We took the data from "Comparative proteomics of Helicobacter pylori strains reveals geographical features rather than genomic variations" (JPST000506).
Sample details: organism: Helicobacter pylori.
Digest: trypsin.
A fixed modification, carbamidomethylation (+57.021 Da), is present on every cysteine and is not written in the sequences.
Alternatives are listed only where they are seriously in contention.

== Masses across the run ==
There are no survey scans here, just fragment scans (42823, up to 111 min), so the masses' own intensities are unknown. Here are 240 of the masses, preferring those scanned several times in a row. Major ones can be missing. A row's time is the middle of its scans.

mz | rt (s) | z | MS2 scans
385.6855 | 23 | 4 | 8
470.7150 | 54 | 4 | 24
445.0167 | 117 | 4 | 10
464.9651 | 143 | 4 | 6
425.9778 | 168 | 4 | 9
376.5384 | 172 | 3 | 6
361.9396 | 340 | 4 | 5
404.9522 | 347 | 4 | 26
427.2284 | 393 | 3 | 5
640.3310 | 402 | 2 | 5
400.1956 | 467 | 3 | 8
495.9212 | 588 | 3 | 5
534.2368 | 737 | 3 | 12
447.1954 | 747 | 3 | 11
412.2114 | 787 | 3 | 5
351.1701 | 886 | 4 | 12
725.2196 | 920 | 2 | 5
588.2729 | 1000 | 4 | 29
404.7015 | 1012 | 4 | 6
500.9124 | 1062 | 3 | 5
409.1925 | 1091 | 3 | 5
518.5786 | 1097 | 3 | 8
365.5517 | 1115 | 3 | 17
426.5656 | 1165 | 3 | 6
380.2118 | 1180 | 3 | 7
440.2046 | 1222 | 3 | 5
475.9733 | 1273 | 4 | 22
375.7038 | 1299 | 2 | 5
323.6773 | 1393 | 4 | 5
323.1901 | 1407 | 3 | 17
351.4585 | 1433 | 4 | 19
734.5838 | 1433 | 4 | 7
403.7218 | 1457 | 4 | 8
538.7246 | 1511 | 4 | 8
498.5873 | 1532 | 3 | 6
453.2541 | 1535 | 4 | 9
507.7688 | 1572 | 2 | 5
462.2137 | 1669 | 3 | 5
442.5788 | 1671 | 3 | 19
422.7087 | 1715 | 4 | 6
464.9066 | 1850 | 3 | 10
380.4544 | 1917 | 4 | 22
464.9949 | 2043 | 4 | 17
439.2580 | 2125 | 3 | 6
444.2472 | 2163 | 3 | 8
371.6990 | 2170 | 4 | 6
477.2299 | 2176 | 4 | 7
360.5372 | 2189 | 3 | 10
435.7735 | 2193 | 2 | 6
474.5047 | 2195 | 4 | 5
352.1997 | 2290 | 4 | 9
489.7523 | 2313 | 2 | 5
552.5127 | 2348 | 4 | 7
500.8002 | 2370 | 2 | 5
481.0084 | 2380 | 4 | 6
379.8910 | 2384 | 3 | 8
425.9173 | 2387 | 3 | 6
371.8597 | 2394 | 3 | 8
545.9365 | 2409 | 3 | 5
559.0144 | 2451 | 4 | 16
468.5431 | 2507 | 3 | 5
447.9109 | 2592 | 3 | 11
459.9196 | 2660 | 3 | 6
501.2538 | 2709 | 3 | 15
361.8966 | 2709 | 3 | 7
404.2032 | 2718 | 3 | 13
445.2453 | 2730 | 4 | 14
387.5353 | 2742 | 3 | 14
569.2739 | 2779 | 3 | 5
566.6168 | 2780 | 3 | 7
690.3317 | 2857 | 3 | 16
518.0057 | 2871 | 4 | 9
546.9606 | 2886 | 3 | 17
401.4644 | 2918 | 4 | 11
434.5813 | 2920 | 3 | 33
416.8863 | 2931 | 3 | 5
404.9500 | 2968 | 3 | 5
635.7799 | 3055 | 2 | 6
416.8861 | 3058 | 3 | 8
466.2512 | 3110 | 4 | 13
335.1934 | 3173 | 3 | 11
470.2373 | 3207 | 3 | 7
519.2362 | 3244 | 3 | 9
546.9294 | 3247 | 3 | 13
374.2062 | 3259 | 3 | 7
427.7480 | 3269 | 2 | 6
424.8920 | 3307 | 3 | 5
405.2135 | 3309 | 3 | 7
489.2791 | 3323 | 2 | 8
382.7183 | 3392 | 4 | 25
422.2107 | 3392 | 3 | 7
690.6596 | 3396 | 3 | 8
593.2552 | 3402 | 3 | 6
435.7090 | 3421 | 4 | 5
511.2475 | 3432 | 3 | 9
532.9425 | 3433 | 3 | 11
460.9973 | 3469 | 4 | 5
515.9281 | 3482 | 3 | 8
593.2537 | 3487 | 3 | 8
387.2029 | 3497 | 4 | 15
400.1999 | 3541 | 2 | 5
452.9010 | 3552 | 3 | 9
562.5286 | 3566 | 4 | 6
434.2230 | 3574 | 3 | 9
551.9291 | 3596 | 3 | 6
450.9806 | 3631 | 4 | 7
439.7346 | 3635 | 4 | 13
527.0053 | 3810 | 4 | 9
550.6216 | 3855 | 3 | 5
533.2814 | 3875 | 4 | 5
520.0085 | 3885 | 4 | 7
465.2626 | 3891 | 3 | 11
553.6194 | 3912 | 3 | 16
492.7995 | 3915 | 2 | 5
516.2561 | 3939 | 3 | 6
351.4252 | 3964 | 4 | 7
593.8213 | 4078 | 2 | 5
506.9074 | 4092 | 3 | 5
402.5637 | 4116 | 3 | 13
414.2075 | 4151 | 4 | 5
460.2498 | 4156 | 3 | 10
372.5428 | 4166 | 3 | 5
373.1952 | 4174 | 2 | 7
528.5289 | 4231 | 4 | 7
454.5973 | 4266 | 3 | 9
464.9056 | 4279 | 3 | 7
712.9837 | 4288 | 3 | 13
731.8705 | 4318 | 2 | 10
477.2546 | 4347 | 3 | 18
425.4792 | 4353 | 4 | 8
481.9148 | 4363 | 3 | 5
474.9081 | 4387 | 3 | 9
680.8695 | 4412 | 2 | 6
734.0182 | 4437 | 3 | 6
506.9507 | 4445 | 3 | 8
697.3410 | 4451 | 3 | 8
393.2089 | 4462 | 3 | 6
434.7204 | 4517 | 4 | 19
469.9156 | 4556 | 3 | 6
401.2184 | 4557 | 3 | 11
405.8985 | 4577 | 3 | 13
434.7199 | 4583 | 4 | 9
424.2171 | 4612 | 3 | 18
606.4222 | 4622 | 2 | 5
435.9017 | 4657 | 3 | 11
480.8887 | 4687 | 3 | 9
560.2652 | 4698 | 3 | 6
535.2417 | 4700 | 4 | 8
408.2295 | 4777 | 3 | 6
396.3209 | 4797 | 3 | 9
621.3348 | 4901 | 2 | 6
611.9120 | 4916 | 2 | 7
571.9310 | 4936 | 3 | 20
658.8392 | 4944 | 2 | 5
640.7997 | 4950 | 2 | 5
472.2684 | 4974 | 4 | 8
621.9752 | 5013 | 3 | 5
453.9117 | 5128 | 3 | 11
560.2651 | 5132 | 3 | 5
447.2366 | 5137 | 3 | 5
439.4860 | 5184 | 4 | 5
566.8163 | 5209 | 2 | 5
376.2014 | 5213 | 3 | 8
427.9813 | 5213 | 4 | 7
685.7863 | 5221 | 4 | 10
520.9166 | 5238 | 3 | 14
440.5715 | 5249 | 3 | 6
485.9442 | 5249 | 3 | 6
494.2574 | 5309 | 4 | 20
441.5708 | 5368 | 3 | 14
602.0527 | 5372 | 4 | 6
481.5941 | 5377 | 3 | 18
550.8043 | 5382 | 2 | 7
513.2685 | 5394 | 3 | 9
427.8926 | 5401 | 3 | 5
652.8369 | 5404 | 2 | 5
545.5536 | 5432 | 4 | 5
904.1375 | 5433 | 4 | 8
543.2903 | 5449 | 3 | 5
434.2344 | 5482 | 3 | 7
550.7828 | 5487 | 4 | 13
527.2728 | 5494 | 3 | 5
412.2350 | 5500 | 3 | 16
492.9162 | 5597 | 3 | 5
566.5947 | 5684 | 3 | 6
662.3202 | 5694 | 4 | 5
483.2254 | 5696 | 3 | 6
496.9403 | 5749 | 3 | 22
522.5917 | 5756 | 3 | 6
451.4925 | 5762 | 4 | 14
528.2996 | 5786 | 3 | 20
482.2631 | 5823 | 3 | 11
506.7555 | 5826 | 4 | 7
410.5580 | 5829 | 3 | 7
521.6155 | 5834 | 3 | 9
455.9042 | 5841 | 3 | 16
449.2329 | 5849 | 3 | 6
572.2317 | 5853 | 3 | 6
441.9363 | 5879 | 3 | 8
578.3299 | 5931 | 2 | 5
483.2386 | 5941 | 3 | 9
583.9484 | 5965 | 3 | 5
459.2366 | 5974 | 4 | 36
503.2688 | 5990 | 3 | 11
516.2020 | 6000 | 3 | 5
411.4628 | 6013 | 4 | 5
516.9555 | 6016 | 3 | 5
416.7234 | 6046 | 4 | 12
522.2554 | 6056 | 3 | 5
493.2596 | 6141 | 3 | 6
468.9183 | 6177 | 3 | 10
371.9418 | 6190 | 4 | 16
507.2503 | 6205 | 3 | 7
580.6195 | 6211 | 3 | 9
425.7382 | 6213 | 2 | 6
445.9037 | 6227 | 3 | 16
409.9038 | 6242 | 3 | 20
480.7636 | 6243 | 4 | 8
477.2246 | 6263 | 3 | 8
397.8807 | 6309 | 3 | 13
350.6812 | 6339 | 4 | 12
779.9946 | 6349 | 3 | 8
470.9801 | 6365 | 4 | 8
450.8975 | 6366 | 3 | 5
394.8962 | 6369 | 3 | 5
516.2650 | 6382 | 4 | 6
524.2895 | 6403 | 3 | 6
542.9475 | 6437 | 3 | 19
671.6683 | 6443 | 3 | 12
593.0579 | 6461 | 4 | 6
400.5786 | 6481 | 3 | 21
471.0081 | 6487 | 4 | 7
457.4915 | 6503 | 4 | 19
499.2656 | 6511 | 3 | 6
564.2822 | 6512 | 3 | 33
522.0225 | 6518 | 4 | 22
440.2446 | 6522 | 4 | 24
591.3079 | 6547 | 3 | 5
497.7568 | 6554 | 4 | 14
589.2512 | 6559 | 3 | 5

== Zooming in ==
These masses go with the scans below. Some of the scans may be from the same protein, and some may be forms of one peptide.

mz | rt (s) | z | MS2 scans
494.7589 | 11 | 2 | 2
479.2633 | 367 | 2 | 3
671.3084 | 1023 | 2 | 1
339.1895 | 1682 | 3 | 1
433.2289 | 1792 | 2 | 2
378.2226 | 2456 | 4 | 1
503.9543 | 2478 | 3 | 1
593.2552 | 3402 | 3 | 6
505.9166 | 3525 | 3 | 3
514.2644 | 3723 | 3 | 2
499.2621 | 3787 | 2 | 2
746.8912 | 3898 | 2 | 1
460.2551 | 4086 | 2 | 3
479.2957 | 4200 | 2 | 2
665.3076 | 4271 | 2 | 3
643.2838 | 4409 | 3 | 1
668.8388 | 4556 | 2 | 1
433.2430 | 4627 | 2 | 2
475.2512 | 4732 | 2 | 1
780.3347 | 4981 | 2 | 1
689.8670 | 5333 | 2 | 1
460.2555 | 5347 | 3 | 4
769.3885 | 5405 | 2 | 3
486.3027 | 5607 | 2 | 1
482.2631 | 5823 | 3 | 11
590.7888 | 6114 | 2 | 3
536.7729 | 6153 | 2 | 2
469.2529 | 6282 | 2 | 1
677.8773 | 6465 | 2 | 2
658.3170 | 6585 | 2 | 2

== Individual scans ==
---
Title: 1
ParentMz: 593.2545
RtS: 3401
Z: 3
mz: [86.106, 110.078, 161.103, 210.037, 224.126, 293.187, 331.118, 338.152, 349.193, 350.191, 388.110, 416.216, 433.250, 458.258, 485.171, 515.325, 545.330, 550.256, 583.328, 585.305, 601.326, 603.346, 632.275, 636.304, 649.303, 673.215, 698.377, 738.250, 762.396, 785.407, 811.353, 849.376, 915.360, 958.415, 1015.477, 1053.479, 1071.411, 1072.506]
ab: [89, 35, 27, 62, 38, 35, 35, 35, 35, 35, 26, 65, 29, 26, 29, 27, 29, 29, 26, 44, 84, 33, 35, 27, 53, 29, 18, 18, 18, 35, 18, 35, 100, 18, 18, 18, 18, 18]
Fragment annotation: none made
Interpretation: no peptide assigned

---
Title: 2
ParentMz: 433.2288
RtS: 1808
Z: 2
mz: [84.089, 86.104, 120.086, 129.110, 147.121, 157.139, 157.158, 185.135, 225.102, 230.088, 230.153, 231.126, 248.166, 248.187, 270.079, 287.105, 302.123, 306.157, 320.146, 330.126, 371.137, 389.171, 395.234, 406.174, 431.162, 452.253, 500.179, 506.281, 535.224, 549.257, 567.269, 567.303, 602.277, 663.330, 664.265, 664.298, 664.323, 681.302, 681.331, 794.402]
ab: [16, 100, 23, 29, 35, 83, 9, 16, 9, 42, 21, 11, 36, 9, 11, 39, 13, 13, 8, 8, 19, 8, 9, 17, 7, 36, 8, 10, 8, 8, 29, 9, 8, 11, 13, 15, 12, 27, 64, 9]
Fragment annotation:
  248.166 y2+ +TK
  395.234 y3+ +F
  452.253 y4+ +G
  567.269 y5+ +D
  681.331 y6+ +N
  794.402 y7+ +L
  230.153 y2-H2O+
  549.257 y5-H2O+
  664.298 y6-NH3+
Interpretation: ALNDGFTK (high, 99%)

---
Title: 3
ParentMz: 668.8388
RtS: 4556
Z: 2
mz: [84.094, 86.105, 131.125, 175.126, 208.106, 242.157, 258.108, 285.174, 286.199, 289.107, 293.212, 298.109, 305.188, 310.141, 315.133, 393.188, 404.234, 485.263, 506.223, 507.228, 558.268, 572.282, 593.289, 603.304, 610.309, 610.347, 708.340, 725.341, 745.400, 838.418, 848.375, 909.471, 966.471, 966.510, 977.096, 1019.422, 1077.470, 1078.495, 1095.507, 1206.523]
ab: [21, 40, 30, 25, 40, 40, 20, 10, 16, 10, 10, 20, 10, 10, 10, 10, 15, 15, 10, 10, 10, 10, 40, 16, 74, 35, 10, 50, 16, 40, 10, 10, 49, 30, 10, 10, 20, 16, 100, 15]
Fragment annotation:
  610.309 y4+
  725.341 y5+ +D
  838.418 y6+ +I
  909.471 y7+ +A
  966.471 y8+ +G
  1095.507 y9+ +E
  593.289 y4-NH3+
  1078.495 y9-NH3+
  258.108 QE internal
Interpretation: LQEGAIDCFKR (high, 99%)

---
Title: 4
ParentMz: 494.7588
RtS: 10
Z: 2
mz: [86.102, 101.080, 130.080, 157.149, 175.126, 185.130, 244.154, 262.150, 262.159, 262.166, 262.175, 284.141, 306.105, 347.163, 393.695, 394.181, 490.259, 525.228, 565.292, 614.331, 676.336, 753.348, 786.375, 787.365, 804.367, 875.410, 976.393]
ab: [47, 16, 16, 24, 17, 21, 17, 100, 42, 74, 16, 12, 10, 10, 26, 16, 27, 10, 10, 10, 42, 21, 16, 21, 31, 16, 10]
Fragment annotation:
  262.150 y2+ +SR
  490.259 y4+ +LD
  676.336 y6+ +GE
  875.410 y8+ +AQ
  185.130 b2+ +IA
  786.375 y7-H2O+
  787.365 y7-NH3+
  393.695 y7-H2O++
  394.181 y7-NH3++
Interpretation: IAQGELDSR (high, 99%)

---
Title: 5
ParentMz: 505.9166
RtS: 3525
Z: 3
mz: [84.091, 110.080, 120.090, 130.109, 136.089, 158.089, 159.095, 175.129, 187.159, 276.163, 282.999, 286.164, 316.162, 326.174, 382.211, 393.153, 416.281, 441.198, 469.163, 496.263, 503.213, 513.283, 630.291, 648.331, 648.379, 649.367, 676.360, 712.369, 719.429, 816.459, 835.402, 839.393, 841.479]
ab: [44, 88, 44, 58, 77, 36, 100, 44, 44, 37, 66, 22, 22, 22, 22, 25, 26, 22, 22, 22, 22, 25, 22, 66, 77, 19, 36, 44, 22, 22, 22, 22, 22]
Fragment annotation: none made
Interpretation: none found

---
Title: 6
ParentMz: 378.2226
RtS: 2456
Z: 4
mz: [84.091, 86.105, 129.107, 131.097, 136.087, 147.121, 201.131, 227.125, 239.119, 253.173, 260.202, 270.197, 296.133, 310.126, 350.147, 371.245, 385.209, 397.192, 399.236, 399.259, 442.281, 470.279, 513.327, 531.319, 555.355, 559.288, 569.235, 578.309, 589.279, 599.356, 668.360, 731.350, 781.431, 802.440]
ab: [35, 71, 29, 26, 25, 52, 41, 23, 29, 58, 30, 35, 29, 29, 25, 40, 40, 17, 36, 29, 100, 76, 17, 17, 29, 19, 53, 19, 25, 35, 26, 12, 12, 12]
Fragment annotation:
  260.202 y2+ +IK
  531.319 y5+ +GDV
  668.360 y6+ +H
  385.209 y7++ +T
  270.197 b2+ +LR
  399.236 b3+ +E
  470.279 b4+ +A
  227.125 b4-NH3++
  371.245 a3+
  442.281 a4+
Interpretation: LREALSATHGDVIK (fairly high, 90%)

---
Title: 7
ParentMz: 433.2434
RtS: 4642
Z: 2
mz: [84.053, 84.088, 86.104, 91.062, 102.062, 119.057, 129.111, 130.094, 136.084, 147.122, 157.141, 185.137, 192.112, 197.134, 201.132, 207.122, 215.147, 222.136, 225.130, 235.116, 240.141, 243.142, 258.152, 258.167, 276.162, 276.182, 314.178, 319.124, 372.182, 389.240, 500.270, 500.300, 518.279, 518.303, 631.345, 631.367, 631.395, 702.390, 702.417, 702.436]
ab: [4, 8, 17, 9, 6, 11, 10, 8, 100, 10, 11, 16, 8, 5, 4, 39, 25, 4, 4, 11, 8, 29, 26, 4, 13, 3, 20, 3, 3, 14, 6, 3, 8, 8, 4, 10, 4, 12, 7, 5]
Fragment annotation:
  389.240 y3+ +IEK
  518.279 y4+ +E
  631.367 y5+ +I
  702.390 y6+ +A
  500.270 y4-H2O+
Interpretation: YAIEIEK (medium, 80%)

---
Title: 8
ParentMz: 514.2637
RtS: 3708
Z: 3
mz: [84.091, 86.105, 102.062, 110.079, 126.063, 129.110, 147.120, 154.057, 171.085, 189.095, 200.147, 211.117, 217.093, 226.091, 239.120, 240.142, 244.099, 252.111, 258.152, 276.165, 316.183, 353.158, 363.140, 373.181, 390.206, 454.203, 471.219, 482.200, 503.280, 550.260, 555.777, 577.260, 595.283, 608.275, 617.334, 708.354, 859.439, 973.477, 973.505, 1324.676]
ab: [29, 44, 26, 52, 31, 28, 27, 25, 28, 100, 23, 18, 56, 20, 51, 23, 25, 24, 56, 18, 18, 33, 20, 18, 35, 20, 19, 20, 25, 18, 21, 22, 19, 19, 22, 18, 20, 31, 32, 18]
Fragment annotation:
  503.280 y4+
  617.334 y5+ +N
  859.439 y7+ +EL
  973.505 y8+ +N
  555.777 y9++ +H
  1324.676 y11+ +IT
  550.260 b5-H2O+
  454.203 b8-NH3++
Interpretation: SEITHNELNLNEK (high, 99%)

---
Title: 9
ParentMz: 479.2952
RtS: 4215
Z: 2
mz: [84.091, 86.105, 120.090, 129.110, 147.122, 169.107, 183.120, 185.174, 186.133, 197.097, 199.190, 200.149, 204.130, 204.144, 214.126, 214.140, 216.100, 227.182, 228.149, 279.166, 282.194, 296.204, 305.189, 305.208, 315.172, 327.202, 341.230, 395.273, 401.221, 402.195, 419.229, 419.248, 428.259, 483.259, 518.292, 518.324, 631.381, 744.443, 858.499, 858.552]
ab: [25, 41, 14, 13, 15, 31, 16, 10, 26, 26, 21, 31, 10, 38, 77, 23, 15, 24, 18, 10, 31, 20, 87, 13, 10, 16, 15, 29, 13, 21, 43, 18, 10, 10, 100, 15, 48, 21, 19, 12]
Fragment annotation:
  204.130 y2+ +GK
  419.229 y4+ +NT
  518.292 y5+ +V
  631.381 y6+ +I
  858.499 y8+ +NL
  327.202 b3+ +VNL
  401.221 y4-H2O+
  402.195 y4-NH3+
Interpretation: VNLIVNTGK (high, 99%)

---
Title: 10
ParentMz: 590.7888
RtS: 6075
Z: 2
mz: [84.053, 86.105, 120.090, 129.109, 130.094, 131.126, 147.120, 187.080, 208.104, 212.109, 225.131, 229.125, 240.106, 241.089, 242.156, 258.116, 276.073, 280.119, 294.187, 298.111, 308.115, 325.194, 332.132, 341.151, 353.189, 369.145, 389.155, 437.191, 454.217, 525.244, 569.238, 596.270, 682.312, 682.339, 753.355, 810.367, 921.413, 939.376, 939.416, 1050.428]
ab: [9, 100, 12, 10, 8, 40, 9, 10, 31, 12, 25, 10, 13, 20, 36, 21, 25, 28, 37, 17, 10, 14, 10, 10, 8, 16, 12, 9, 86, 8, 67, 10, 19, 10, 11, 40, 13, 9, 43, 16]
Relative to scan 3, this peptide measures about 156.10 Da lighter. Shifted by that mass: scan 3's y4+ to 454.217 (y3+ here), y5+ to 569.238 (y4+ here), y6+ to 682.312 (y5+ here), y7+ to 753.355 (y6+ here), y8+ to 810.367 (y7+ here).
Fragment annotation:
  294.187 y2+ +FK
  454.217 y3+ +C
  569.238 y4+ +D
  682.312 y5+ +I
  753.355 y6+ +A
  810.367 y7+ +G
  939.416 y8+ +E
  437.191 y3-NH3+
  921.413 y8-H2O+
  1050.428 y9-NH3+
  525.244 y9-H2O++
Interpretation: LQEGAIDCFK (high, 99%)

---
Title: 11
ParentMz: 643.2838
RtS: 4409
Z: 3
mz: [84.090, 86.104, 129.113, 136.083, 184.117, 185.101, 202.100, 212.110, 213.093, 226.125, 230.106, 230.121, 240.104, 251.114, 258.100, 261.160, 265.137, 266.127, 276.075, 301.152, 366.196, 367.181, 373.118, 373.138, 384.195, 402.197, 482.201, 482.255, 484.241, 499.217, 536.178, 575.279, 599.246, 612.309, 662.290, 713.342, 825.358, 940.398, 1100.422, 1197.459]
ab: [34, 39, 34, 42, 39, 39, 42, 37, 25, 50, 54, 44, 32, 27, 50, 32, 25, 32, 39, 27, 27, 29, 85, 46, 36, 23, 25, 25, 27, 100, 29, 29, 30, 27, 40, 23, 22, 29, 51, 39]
Fragment annotation:
  261.160 y2+ +NK
  575.279 y5+ +NAE
  825.358 y7+ +YS
  940.398 y8+ +D
  1100.422 y9+ +C
  599.246 y10++ +P
  301.152 b3+ +QTA
  402.197 b4+ +T
  499.217 b5-H2O+
  612.309 b6-H2O+
  713.342 b7-H2O+
  373.118 PCD internal
  536.178 PCDY internal
Interpretation: QTATDITPCDYSNAENK (high, 99%)

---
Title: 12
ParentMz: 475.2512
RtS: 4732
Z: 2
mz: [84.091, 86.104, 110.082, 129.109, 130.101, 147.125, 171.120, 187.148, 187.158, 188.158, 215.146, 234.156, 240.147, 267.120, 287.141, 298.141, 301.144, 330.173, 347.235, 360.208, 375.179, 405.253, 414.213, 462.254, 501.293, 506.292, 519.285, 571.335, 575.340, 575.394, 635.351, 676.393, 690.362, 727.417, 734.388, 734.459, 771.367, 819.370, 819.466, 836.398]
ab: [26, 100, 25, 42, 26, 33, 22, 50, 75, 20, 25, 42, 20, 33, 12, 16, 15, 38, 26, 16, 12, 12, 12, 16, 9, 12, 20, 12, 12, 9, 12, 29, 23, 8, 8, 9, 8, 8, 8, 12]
Fragment annotation:
  347.235 y3+ +LSK
  462.254 y4+ +D
  575.340 y5+ +L
  676.393 y6+ +T
Interpretation: LCTLDLSK (fairly high, 90%)

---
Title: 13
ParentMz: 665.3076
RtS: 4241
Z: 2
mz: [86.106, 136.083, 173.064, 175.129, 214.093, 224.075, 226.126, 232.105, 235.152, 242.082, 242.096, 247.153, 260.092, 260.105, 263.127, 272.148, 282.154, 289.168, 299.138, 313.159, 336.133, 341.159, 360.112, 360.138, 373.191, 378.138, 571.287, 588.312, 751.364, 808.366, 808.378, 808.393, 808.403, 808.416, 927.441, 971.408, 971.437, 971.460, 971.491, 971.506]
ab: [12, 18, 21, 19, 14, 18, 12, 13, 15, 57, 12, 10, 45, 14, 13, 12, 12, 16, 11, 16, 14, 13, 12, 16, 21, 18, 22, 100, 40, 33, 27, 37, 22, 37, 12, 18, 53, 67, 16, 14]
Fragment annotation:
  588.312 y6+
  751.364 y7+ +Y
  808.393 y8+ +G
  971.460 y9+ +Y
  260.092 b3+ +DGS
  571.287 y6-NH3+
  242.082 b3-H2O+
Interpretation: DGSVYGYPTTGGR (fairly high, 90%)

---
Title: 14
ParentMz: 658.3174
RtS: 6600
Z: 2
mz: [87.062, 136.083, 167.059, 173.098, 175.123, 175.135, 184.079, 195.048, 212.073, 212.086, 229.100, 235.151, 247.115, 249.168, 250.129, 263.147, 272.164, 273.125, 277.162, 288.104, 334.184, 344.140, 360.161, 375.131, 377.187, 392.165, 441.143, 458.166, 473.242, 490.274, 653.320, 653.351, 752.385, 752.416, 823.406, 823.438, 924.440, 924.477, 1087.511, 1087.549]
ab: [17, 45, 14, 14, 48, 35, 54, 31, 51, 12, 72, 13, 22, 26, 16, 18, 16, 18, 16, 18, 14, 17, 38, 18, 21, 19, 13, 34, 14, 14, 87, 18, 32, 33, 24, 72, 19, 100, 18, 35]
Fragment annotation:
  653.320 y5+
  752.385 y6+ +V
  823.438 y7+ +A
  924.477 y8+ +T
  1087.549 y9+ +Y
  473.242 y4-NH3+
  375.131 b3-NH3+
Interpretation: NNYTAVYLSDR (high, 99%)

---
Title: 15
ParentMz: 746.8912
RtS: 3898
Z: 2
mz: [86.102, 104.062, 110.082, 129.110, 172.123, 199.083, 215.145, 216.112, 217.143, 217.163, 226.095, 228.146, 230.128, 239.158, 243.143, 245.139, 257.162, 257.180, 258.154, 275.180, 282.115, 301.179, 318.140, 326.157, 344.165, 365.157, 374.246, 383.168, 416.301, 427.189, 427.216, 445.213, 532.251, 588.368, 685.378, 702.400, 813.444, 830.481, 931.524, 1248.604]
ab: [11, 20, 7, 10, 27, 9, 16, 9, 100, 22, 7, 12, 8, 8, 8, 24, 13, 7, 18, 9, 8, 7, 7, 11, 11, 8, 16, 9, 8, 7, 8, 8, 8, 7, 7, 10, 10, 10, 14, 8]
Fragment annotation:
  374.246 y3+ +VQK
  588.368 y5+ +TL
  830.481 y7+ +QN
  931.524 y8+ +T
  257.162 y2-H2O+
  685.378 y6-NH3+
  813.444 y7-NH3+
Interpretation: MLESTTQNTLVQK (fairly high, 90%)

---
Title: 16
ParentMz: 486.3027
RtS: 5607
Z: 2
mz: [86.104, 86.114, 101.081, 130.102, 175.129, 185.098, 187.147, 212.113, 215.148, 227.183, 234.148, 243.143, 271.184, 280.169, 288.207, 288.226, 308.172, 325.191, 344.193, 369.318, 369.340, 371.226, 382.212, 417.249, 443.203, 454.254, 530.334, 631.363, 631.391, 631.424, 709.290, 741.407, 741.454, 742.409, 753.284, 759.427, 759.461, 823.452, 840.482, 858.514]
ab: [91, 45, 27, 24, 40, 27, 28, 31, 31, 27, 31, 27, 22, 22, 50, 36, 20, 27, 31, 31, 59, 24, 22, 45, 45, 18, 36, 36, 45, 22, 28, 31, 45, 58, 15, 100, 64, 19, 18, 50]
Fragment annotation:
  288.207 y2+ +LR
  417.249 y3+ +E
  530.334 y4+ +L
  631.391 y5+ +T
  858.514 y7+ +VQ
  742.409 y6-NH3+
Interpretation: IVQTLELR (high, 99%)

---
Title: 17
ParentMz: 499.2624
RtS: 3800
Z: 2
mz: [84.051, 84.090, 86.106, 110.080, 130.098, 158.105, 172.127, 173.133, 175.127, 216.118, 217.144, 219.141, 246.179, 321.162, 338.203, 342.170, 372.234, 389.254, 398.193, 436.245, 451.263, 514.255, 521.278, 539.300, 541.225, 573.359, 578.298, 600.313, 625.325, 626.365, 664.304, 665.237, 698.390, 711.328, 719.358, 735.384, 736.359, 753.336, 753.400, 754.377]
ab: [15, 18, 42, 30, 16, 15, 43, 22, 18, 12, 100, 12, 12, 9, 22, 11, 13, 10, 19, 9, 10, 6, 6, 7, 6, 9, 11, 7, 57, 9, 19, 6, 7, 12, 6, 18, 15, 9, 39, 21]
Fragment annotation:
  451.263 y3+ +LYR
  625.325 y5+ +SS
  753.400 y6+ +Q
  321.162 y2-NH3+
  521.278 y4-NH3+
  735.384 y6-H2O+
  736.359 y6-NH3+
Interpretation: MIQSSLYR (fairly high, 90%)

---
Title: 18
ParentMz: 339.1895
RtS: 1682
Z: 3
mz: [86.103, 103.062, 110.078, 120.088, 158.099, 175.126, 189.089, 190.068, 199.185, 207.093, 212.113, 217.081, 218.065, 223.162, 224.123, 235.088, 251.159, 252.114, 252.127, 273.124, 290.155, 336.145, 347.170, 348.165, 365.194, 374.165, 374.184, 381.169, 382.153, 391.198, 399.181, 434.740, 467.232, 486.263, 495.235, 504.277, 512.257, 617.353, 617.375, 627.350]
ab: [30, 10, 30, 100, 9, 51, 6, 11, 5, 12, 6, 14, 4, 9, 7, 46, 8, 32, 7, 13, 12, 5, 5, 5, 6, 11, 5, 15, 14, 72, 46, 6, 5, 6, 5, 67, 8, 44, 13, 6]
Fragment annotation:
  391.198 y3+ +TDR
  504.277 y4+ +I
  617.353 y5+ +I
  434.740 y7++ +NH
  399.181 b3+ +FNH
  512.257 b4+ +I
  273.124 y2-NH3+
  374.165 y3-NH3+
  486.263 y4-H2O+
  381.169 b3-H2O+
  382.153 b3-NH3+
  495.235 b4-NH3+
  365.194 NHI internal
Interpretation: FNHIITDR (high, 98%)

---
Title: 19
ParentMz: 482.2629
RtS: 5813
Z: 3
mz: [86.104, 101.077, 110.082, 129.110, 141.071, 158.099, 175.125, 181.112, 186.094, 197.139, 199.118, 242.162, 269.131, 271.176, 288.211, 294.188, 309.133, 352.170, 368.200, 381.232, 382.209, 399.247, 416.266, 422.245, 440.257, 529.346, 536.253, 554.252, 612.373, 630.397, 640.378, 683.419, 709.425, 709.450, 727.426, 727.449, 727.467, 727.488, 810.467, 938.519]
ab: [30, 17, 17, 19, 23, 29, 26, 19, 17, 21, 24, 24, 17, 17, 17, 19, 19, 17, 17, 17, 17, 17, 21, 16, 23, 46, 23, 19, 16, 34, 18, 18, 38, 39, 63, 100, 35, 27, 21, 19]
Fragment annotation:
  416.266 y3+ +QIR
  529.346 y4+ +I
  630.397 y5+ +T
  727.449 y6+ +P
  271.176 y2-NH3+
  612.373 y5-H2O+
  709.425 y6-H2O+
  554.252 b7-NH3+
Interpretation: NATGVGAM[Oxidation]PTIQIR (fairly high, 90%)

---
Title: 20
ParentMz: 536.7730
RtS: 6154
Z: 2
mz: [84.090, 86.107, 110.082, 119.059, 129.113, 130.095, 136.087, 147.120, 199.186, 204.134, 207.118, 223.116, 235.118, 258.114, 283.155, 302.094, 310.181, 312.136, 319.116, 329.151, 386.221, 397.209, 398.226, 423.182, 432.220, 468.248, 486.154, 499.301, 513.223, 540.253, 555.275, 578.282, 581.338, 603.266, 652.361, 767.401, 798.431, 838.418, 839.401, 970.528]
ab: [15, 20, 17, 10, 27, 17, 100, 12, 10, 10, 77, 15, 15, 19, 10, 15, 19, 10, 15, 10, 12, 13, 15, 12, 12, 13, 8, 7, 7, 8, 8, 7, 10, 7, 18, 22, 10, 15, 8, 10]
Fragment annotation:
  310.181 y2+ +YK
  397.209 y3+ +S
  468.248 y4+ +A
  581.338 y5+ +L
  652.361 y6+ +A
  767.401 y7+ +D
  838.418 y8+ +A
Interpretation: AYADALASYK (high, 99%)

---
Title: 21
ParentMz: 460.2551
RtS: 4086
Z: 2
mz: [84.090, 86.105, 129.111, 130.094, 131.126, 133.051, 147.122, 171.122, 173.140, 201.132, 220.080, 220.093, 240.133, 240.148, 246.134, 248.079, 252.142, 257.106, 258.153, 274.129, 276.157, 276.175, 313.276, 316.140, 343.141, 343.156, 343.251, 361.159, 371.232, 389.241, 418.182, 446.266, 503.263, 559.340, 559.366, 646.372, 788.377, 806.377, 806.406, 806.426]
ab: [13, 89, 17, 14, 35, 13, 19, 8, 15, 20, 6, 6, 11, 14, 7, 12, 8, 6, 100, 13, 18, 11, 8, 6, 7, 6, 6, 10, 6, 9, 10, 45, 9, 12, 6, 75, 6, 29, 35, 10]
Fragment annotation:
  276.157 y2+ +EK
  389.241 y3+ +L
  446.266 y4+ +G
  559.340 y5+ +L
  646.372 y6+ +S
  806.406 y7+ +C
  361.159 b3+ +LCS
  371.232 y3-H2O+
  343.141 b3-H2O+
Interpretation: LCSLGLEK (high, 99%)

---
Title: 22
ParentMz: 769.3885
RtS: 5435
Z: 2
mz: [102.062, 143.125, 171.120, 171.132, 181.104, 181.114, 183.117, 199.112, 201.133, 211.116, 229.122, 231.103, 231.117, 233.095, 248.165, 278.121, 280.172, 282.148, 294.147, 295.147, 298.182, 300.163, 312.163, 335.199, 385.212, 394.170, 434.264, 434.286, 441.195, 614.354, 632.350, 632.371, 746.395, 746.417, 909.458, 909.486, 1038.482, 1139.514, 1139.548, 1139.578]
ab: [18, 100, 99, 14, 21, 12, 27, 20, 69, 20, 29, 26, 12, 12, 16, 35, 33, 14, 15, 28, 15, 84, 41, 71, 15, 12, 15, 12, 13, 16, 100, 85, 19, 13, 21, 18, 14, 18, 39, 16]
Fragment annotation:
  248.165 y2+ +TK
  434.264 y4+ +VS
  632.371 y6+ +PT
  746.395 y7+ +N
  909.458 y8+ +Y
  1139.548 y10+ +TE
  614.354 y6-H2O+
  282.148 b3-H2O+
Interpretation: AVEVTEYNPTVSTK (fairly high, 90%)

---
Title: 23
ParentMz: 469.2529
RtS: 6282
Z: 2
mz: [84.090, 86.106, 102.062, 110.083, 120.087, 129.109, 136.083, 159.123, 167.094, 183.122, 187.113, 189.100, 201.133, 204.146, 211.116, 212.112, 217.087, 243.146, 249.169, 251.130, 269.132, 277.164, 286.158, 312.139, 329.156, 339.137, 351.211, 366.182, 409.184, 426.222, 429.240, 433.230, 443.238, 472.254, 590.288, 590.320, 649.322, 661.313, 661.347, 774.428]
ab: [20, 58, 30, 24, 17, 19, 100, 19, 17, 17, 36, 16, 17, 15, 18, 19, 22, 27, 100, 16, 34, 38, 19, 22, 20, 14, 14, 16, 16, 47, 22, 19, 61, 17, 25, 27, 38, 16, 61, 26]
Fragment annotation:
  443.238 y4+
  661.347 y6+ +AF
  774.428 y7+ +L
  329.156 y3-NH3+
Interpretation: YLAFPNGR (fairly high, 90%)

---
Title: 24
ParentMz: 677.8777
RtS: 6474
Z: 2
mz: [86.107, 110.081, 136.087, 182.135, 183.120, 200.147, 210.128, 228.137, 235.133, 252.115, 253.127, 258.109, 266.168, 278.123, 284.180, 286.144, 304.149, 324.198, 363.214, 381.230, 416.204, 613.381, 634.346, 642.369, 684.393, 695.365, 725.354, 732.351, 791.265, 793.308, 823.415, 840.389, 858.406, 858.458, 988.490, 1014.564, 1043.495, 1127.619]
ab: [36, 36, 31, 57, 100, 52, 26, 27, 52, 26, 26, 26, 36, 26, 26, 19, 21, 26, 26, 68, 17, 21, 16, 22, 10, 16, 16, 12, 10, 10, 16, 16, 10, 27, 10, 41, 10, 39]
Fragment annotation:
  381.230 y3+ +PHK
  858.458 y7+
  1127.619 y10+ +LGV
  228.137 b2+ +QV
  363.214 y3-H2O+
  324.198 b3-NH3+
  642.369 b6-H2O+
Interpretation: QVLGVYNISPHK (fairly high, 90%)

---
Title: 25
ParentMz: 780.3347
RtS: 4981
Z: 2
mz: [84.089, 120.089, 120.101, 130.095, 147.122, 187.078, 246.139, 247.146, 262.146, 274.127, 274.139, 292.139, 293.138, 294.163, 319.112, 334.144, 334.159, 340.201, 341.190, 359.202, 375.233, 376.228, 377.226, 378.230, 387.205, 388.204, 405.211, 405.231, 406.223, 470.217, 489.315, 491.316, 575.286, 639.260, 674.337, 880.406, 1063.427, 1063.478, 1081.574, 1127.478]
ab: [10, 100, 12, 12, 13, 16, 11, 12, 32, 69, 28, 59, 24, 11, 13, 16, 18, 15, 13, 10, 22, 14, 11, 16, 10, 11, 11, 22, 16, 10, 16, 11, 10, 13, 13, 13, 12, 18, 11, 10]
Fragment annotation:
  639.260 y5+
  880.406 y8+ +AAV
  1127.478 y10+ +SC
  334.144 b3+ +GEF
  674.337 y6-CH4SO+
  1063.478 y10-CH4SO+
Interpretation: GEFVSCAAVSEEM[Oxidation]K (fairly high, 90%)

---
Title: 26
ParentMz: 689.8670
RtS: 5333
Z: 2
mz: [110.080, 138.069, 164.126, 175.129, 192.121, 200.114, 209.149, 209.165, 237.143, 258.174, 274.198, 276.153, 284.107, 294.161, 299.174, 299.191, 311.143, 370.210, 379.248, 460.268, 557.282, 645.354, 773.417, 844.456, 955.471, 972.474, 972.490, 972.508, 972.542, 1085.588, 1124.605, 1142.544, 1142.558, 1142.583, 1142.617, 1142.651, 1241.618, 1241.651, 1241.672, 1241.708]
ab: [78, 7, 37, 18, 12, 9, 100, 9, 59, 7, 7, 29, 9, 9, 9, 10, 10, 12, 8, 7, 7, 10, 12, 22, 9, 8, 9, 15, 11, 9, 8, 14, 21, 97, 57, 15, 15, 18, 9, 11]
Fragment annotation:
  460.268 y3+ +WVR
  645.354 y5+ +AN
  773.417 y6+ +Q
  844.456 y7+ +A
  972.508 y8+ +Q
  1085.588 y9+ +I
  1142.617 y10+ +G
  1241.672 y11+ +V
  294.161 b3+ +HVG
  557.282 y4-NH3+
  955.471 y8-NH3+
  276.153 b3-H2O+
  299.174 GIQ internal
  370.210 GIQA internal
Interpretation: HVGIQAQANWVR (high, 99%)

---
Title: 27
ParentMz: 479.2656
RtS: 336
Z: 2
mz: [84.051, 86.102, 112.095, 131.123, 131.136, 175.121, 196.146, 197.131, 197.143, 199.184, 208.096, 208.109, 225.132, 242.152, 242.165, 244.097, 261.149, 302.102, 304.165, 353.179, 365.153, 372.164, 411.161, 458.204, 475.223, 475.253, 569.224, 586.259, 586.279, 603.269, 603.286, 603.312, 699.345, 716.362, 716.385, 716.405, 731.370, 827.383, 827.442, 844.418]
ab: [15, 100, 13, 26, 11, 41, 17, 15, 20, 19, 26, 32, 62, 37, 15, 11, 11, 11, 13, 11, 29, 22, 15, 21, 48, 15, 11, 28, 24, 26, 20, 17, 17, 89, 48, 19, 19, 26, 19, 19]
Fragment annotation:
  175.121 y1+ +R
  304.165 y2+ +E
  475.223 y4+ +GN
  603.286 y5+ +Q
  716.362 y6+ +L
  844.418 y7+ +Q
  242.152 b2+ +LQ
  458.204 y4-NH3+
  586.259 y5-NH3+
  699.345 y6-NH3+
Interpretation: LQLQGNER (high, 99%)

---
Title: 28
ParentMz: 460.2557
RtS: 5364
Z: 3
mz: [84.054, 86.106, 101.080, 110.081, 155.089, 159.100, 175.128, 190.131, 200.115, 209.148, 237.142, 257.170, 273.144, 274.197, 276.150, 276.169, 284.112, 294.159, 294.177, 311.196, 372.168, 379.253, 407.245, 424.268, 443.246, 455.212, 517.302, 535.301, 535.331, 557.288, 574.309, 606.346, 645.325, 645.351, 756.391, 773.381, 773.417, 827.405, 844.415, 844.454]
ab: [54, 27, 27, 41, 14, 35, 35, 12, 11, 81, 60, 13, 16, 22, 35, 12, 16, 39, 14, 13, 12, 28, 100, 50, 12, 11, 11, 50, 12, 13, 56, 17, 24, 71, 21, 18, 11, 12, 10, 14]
Same neutral mass as scan 26, at another charge. Recurring here: that scan's b3+, y5+, y6+ and y7+.
Fragment annotation:
  574.309 y4+
  645.351 y5+ +A
  773.417 y6+ +Q
  844.454 y7+ +A
  294.159 b3+ +HVG
  407.245 b4+ +I
  535.301 b5+ +Q
  606.346 b6+ +A
  443.246 y3-NH3+
  557.288 y4-NH3+
  756.391 y6-NH3+
  276.150 b3-H2O+
  517.302 b5-H2O+
  379.253 a4+
  372.168 ANW internal
Interpretation: HVGIQAQANWVR (high, 99%)

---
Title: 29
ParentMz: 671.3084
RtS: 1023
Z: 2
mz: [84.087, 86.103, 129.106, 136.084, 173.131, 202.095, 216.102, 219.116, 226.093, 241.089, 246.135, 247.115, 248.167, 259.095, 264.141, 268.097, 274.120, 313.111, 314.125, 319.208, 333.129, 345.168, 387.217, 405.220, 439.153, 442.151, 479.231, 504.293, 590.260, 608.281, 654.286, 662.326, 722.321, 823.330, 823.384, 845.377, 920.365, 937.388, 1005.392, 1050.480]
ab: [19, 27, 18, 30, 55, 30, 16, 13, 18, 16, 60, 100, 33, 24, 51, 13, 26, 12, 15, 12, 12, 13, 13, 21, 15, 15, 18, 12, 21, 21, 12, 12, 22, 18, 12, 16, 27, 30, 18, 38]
Fragment annotation:
  248.167 y2+ +TK
  479.231 y4+ +CA
  608.281 y5+ +E
  722.321 y6+ +N
  823.384 y7+ +T
  937.388 y8+ +N
  1050.480 y9+ +L
  405.220 b3+ +QYL
  590.260 y5-H2O+
  920.365 y8-NH3+
  274.120 b2-H2O+
  845.377 b7-H2O+
  1005.392 b8-H2O+
  264.141 a2+
Interpretation: QYLNTNECATK (high, 99%)

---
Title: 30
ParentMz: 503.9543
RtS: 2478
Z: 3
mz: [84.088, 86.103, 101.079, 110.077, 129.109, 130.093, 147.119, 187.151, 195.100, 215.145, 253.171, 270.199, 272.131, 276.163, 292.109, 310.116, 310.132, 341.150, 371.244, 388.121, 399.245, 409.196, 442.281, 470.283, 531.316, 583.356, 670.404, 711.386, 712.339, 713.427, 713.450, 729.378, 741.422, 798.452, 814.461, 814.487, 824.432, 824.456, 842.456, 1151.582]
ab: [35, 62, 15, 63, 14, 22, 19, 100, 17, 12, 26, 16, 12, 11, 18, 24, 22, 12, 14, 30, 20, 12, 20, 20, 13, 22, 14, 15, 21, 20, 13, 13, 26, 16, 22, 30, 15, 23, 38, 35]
Fragment annotation:
  531.316 y5+
  583.356 b5+
  741.422 b7+ +SA
  1151.582 b11+
  824.456 b8-H2O+
  371.244 a3+
  713.427 a7+
Interpretation: LREALSATHGDVIK (fairly high, 90%)

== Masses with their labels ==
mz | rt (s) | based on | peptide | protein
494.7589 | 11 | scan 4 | IAQGELDSR | hslU
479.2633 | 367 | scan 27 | LQLQGNER | a variant or close relative of ribH
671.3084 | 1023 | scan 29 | QYLNTNECATK | TonB-dependent receptor family protein (A0A7K1NZE2)
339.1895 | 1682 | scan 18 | FNHIITDR | ribH
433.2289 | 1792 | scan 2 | ALNDGFTK | Aminotransferase (A0AAD1DEH0)
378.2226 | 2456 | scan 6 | LREALSATHGDVIK | Arginase (A0A6F8E8G8)
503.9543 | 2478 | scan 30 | LREALSATHGDVIK | Arginase (A0A6F8E8G8)
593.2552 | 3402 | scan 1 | unknown | -
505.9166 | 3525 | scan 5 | unknown | -
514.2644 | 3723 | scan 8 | SEITHNELNLNEK | Competence protein (A0AB36S1W2)
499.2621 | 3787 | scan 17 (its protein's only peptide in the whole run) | MIQSSLYR | mfd (rests on one peptide)
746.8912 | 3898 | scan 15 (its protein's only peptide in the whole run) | MLESTTQNTLVQK | Methyltransferase (A0AAX0RIU9) (rests on one peptide)
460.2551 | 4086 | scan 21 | LCSLGLEK | Arginase (A0A6F8E8G8)
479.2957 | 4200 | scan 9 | VNLIVNTGK | TonB-dependent receptor family protein (A0A7K1NZE2)
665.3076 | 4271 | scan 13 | DGSVYGYPTTGGR | a variant or close relative of amiF
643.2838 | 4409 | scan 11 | QTATDITPCDYSNAENK | a variant or close relative of Competence protein (A0AB36S1W2)
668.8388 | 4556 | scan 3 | LQEGAIDCFKR | ribH
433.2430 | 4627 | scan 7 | YAIEIEK (uncertain) | -
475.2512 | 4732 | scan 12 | LCTLDLSK | DNA polymerase III subunit epsilon (A0A1A9HAP9)
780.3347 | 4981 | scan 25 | GEFVSCAAVSEEM[Oxidation]K | Aminotransferase (A0AAD1DEH0)
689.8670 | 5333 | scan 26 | HVGIQAQANWVR | TonB-dependent receptor family protein (A0A7K1NZE2)
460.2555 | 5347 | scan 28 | HVGIQAQANWVR | TonB-dependent receptor family protein (A0A7K1NZE2)
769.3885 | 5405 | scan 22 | AVEVTEYNPTVSTK | a variant or close relative of Arginase (A0A6F8E8G8)
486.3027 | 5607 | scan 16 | IVQTLELR | cheV2
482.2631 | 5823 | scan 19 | NATGVGAM[Oxidation]PTIQIR | TonB-dependent receptor family protein (A0A7K1NZE2)
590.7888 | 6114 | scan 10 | LQEGAIDCFK | ribH
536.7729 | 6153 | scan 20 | AYADALASYK | DNA polymerase III subunit epsilon (A0A1A9HAP9)
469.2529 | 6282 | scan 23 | YLAFPNGR | cheV2
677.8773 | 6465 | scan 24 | QVLGVYNISPHK | a variant or close relative of Competence protein (A0AB36S1W2)
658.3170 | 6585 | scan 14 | NNYTAVYLSDR | TonB-dependent receptor family protein (A0A7K1NZE2)

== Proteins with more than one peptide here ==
- Scans 2 and 25: 2 peptides of Aminotransferase (HPATCC43504_00870, A0AAD1DEH0). These scans cover residues 55-62 and 212-225 of its 390 residues.
- Scans 3, 10, 18 and 27: 4 peptides of 6,7-dimethyl-8-ribityllumazine synthase (ribH, A0A6F8EW73) or of its close relatives.
- Scans 6, 21, 22 and 30: 3 peptides of Arginase (A0A6F8E8G8) or of its close relatives.
- Scans 8, 11 and 24: 3 peptides of Competence protein (BB468_07535, A0AB36S1W2) or of its close relatives.
- Scans 9, 14, 19, 26, 28 and 29: 5 peptides of TonB-dependent receptor family protein (F7218_02790, A0A7K1NZE2). These scans cover residues 101-114, 244-255, 419-427, 447-457 and 493-503 of its 841 residues.
- Scans 12 and 20: 2 peptides of DNA polymerase III subunit epsilon (AA973_06595, A0A1A9HAP9). These scans cover residues 182-189 and 216-225 of its 287 residues.
- Scans 16 and 23: 2 peptides of Chemotaxis protein CheV2 (cheV2, O25337). These scans cover residues 210-225 of its 313 residues.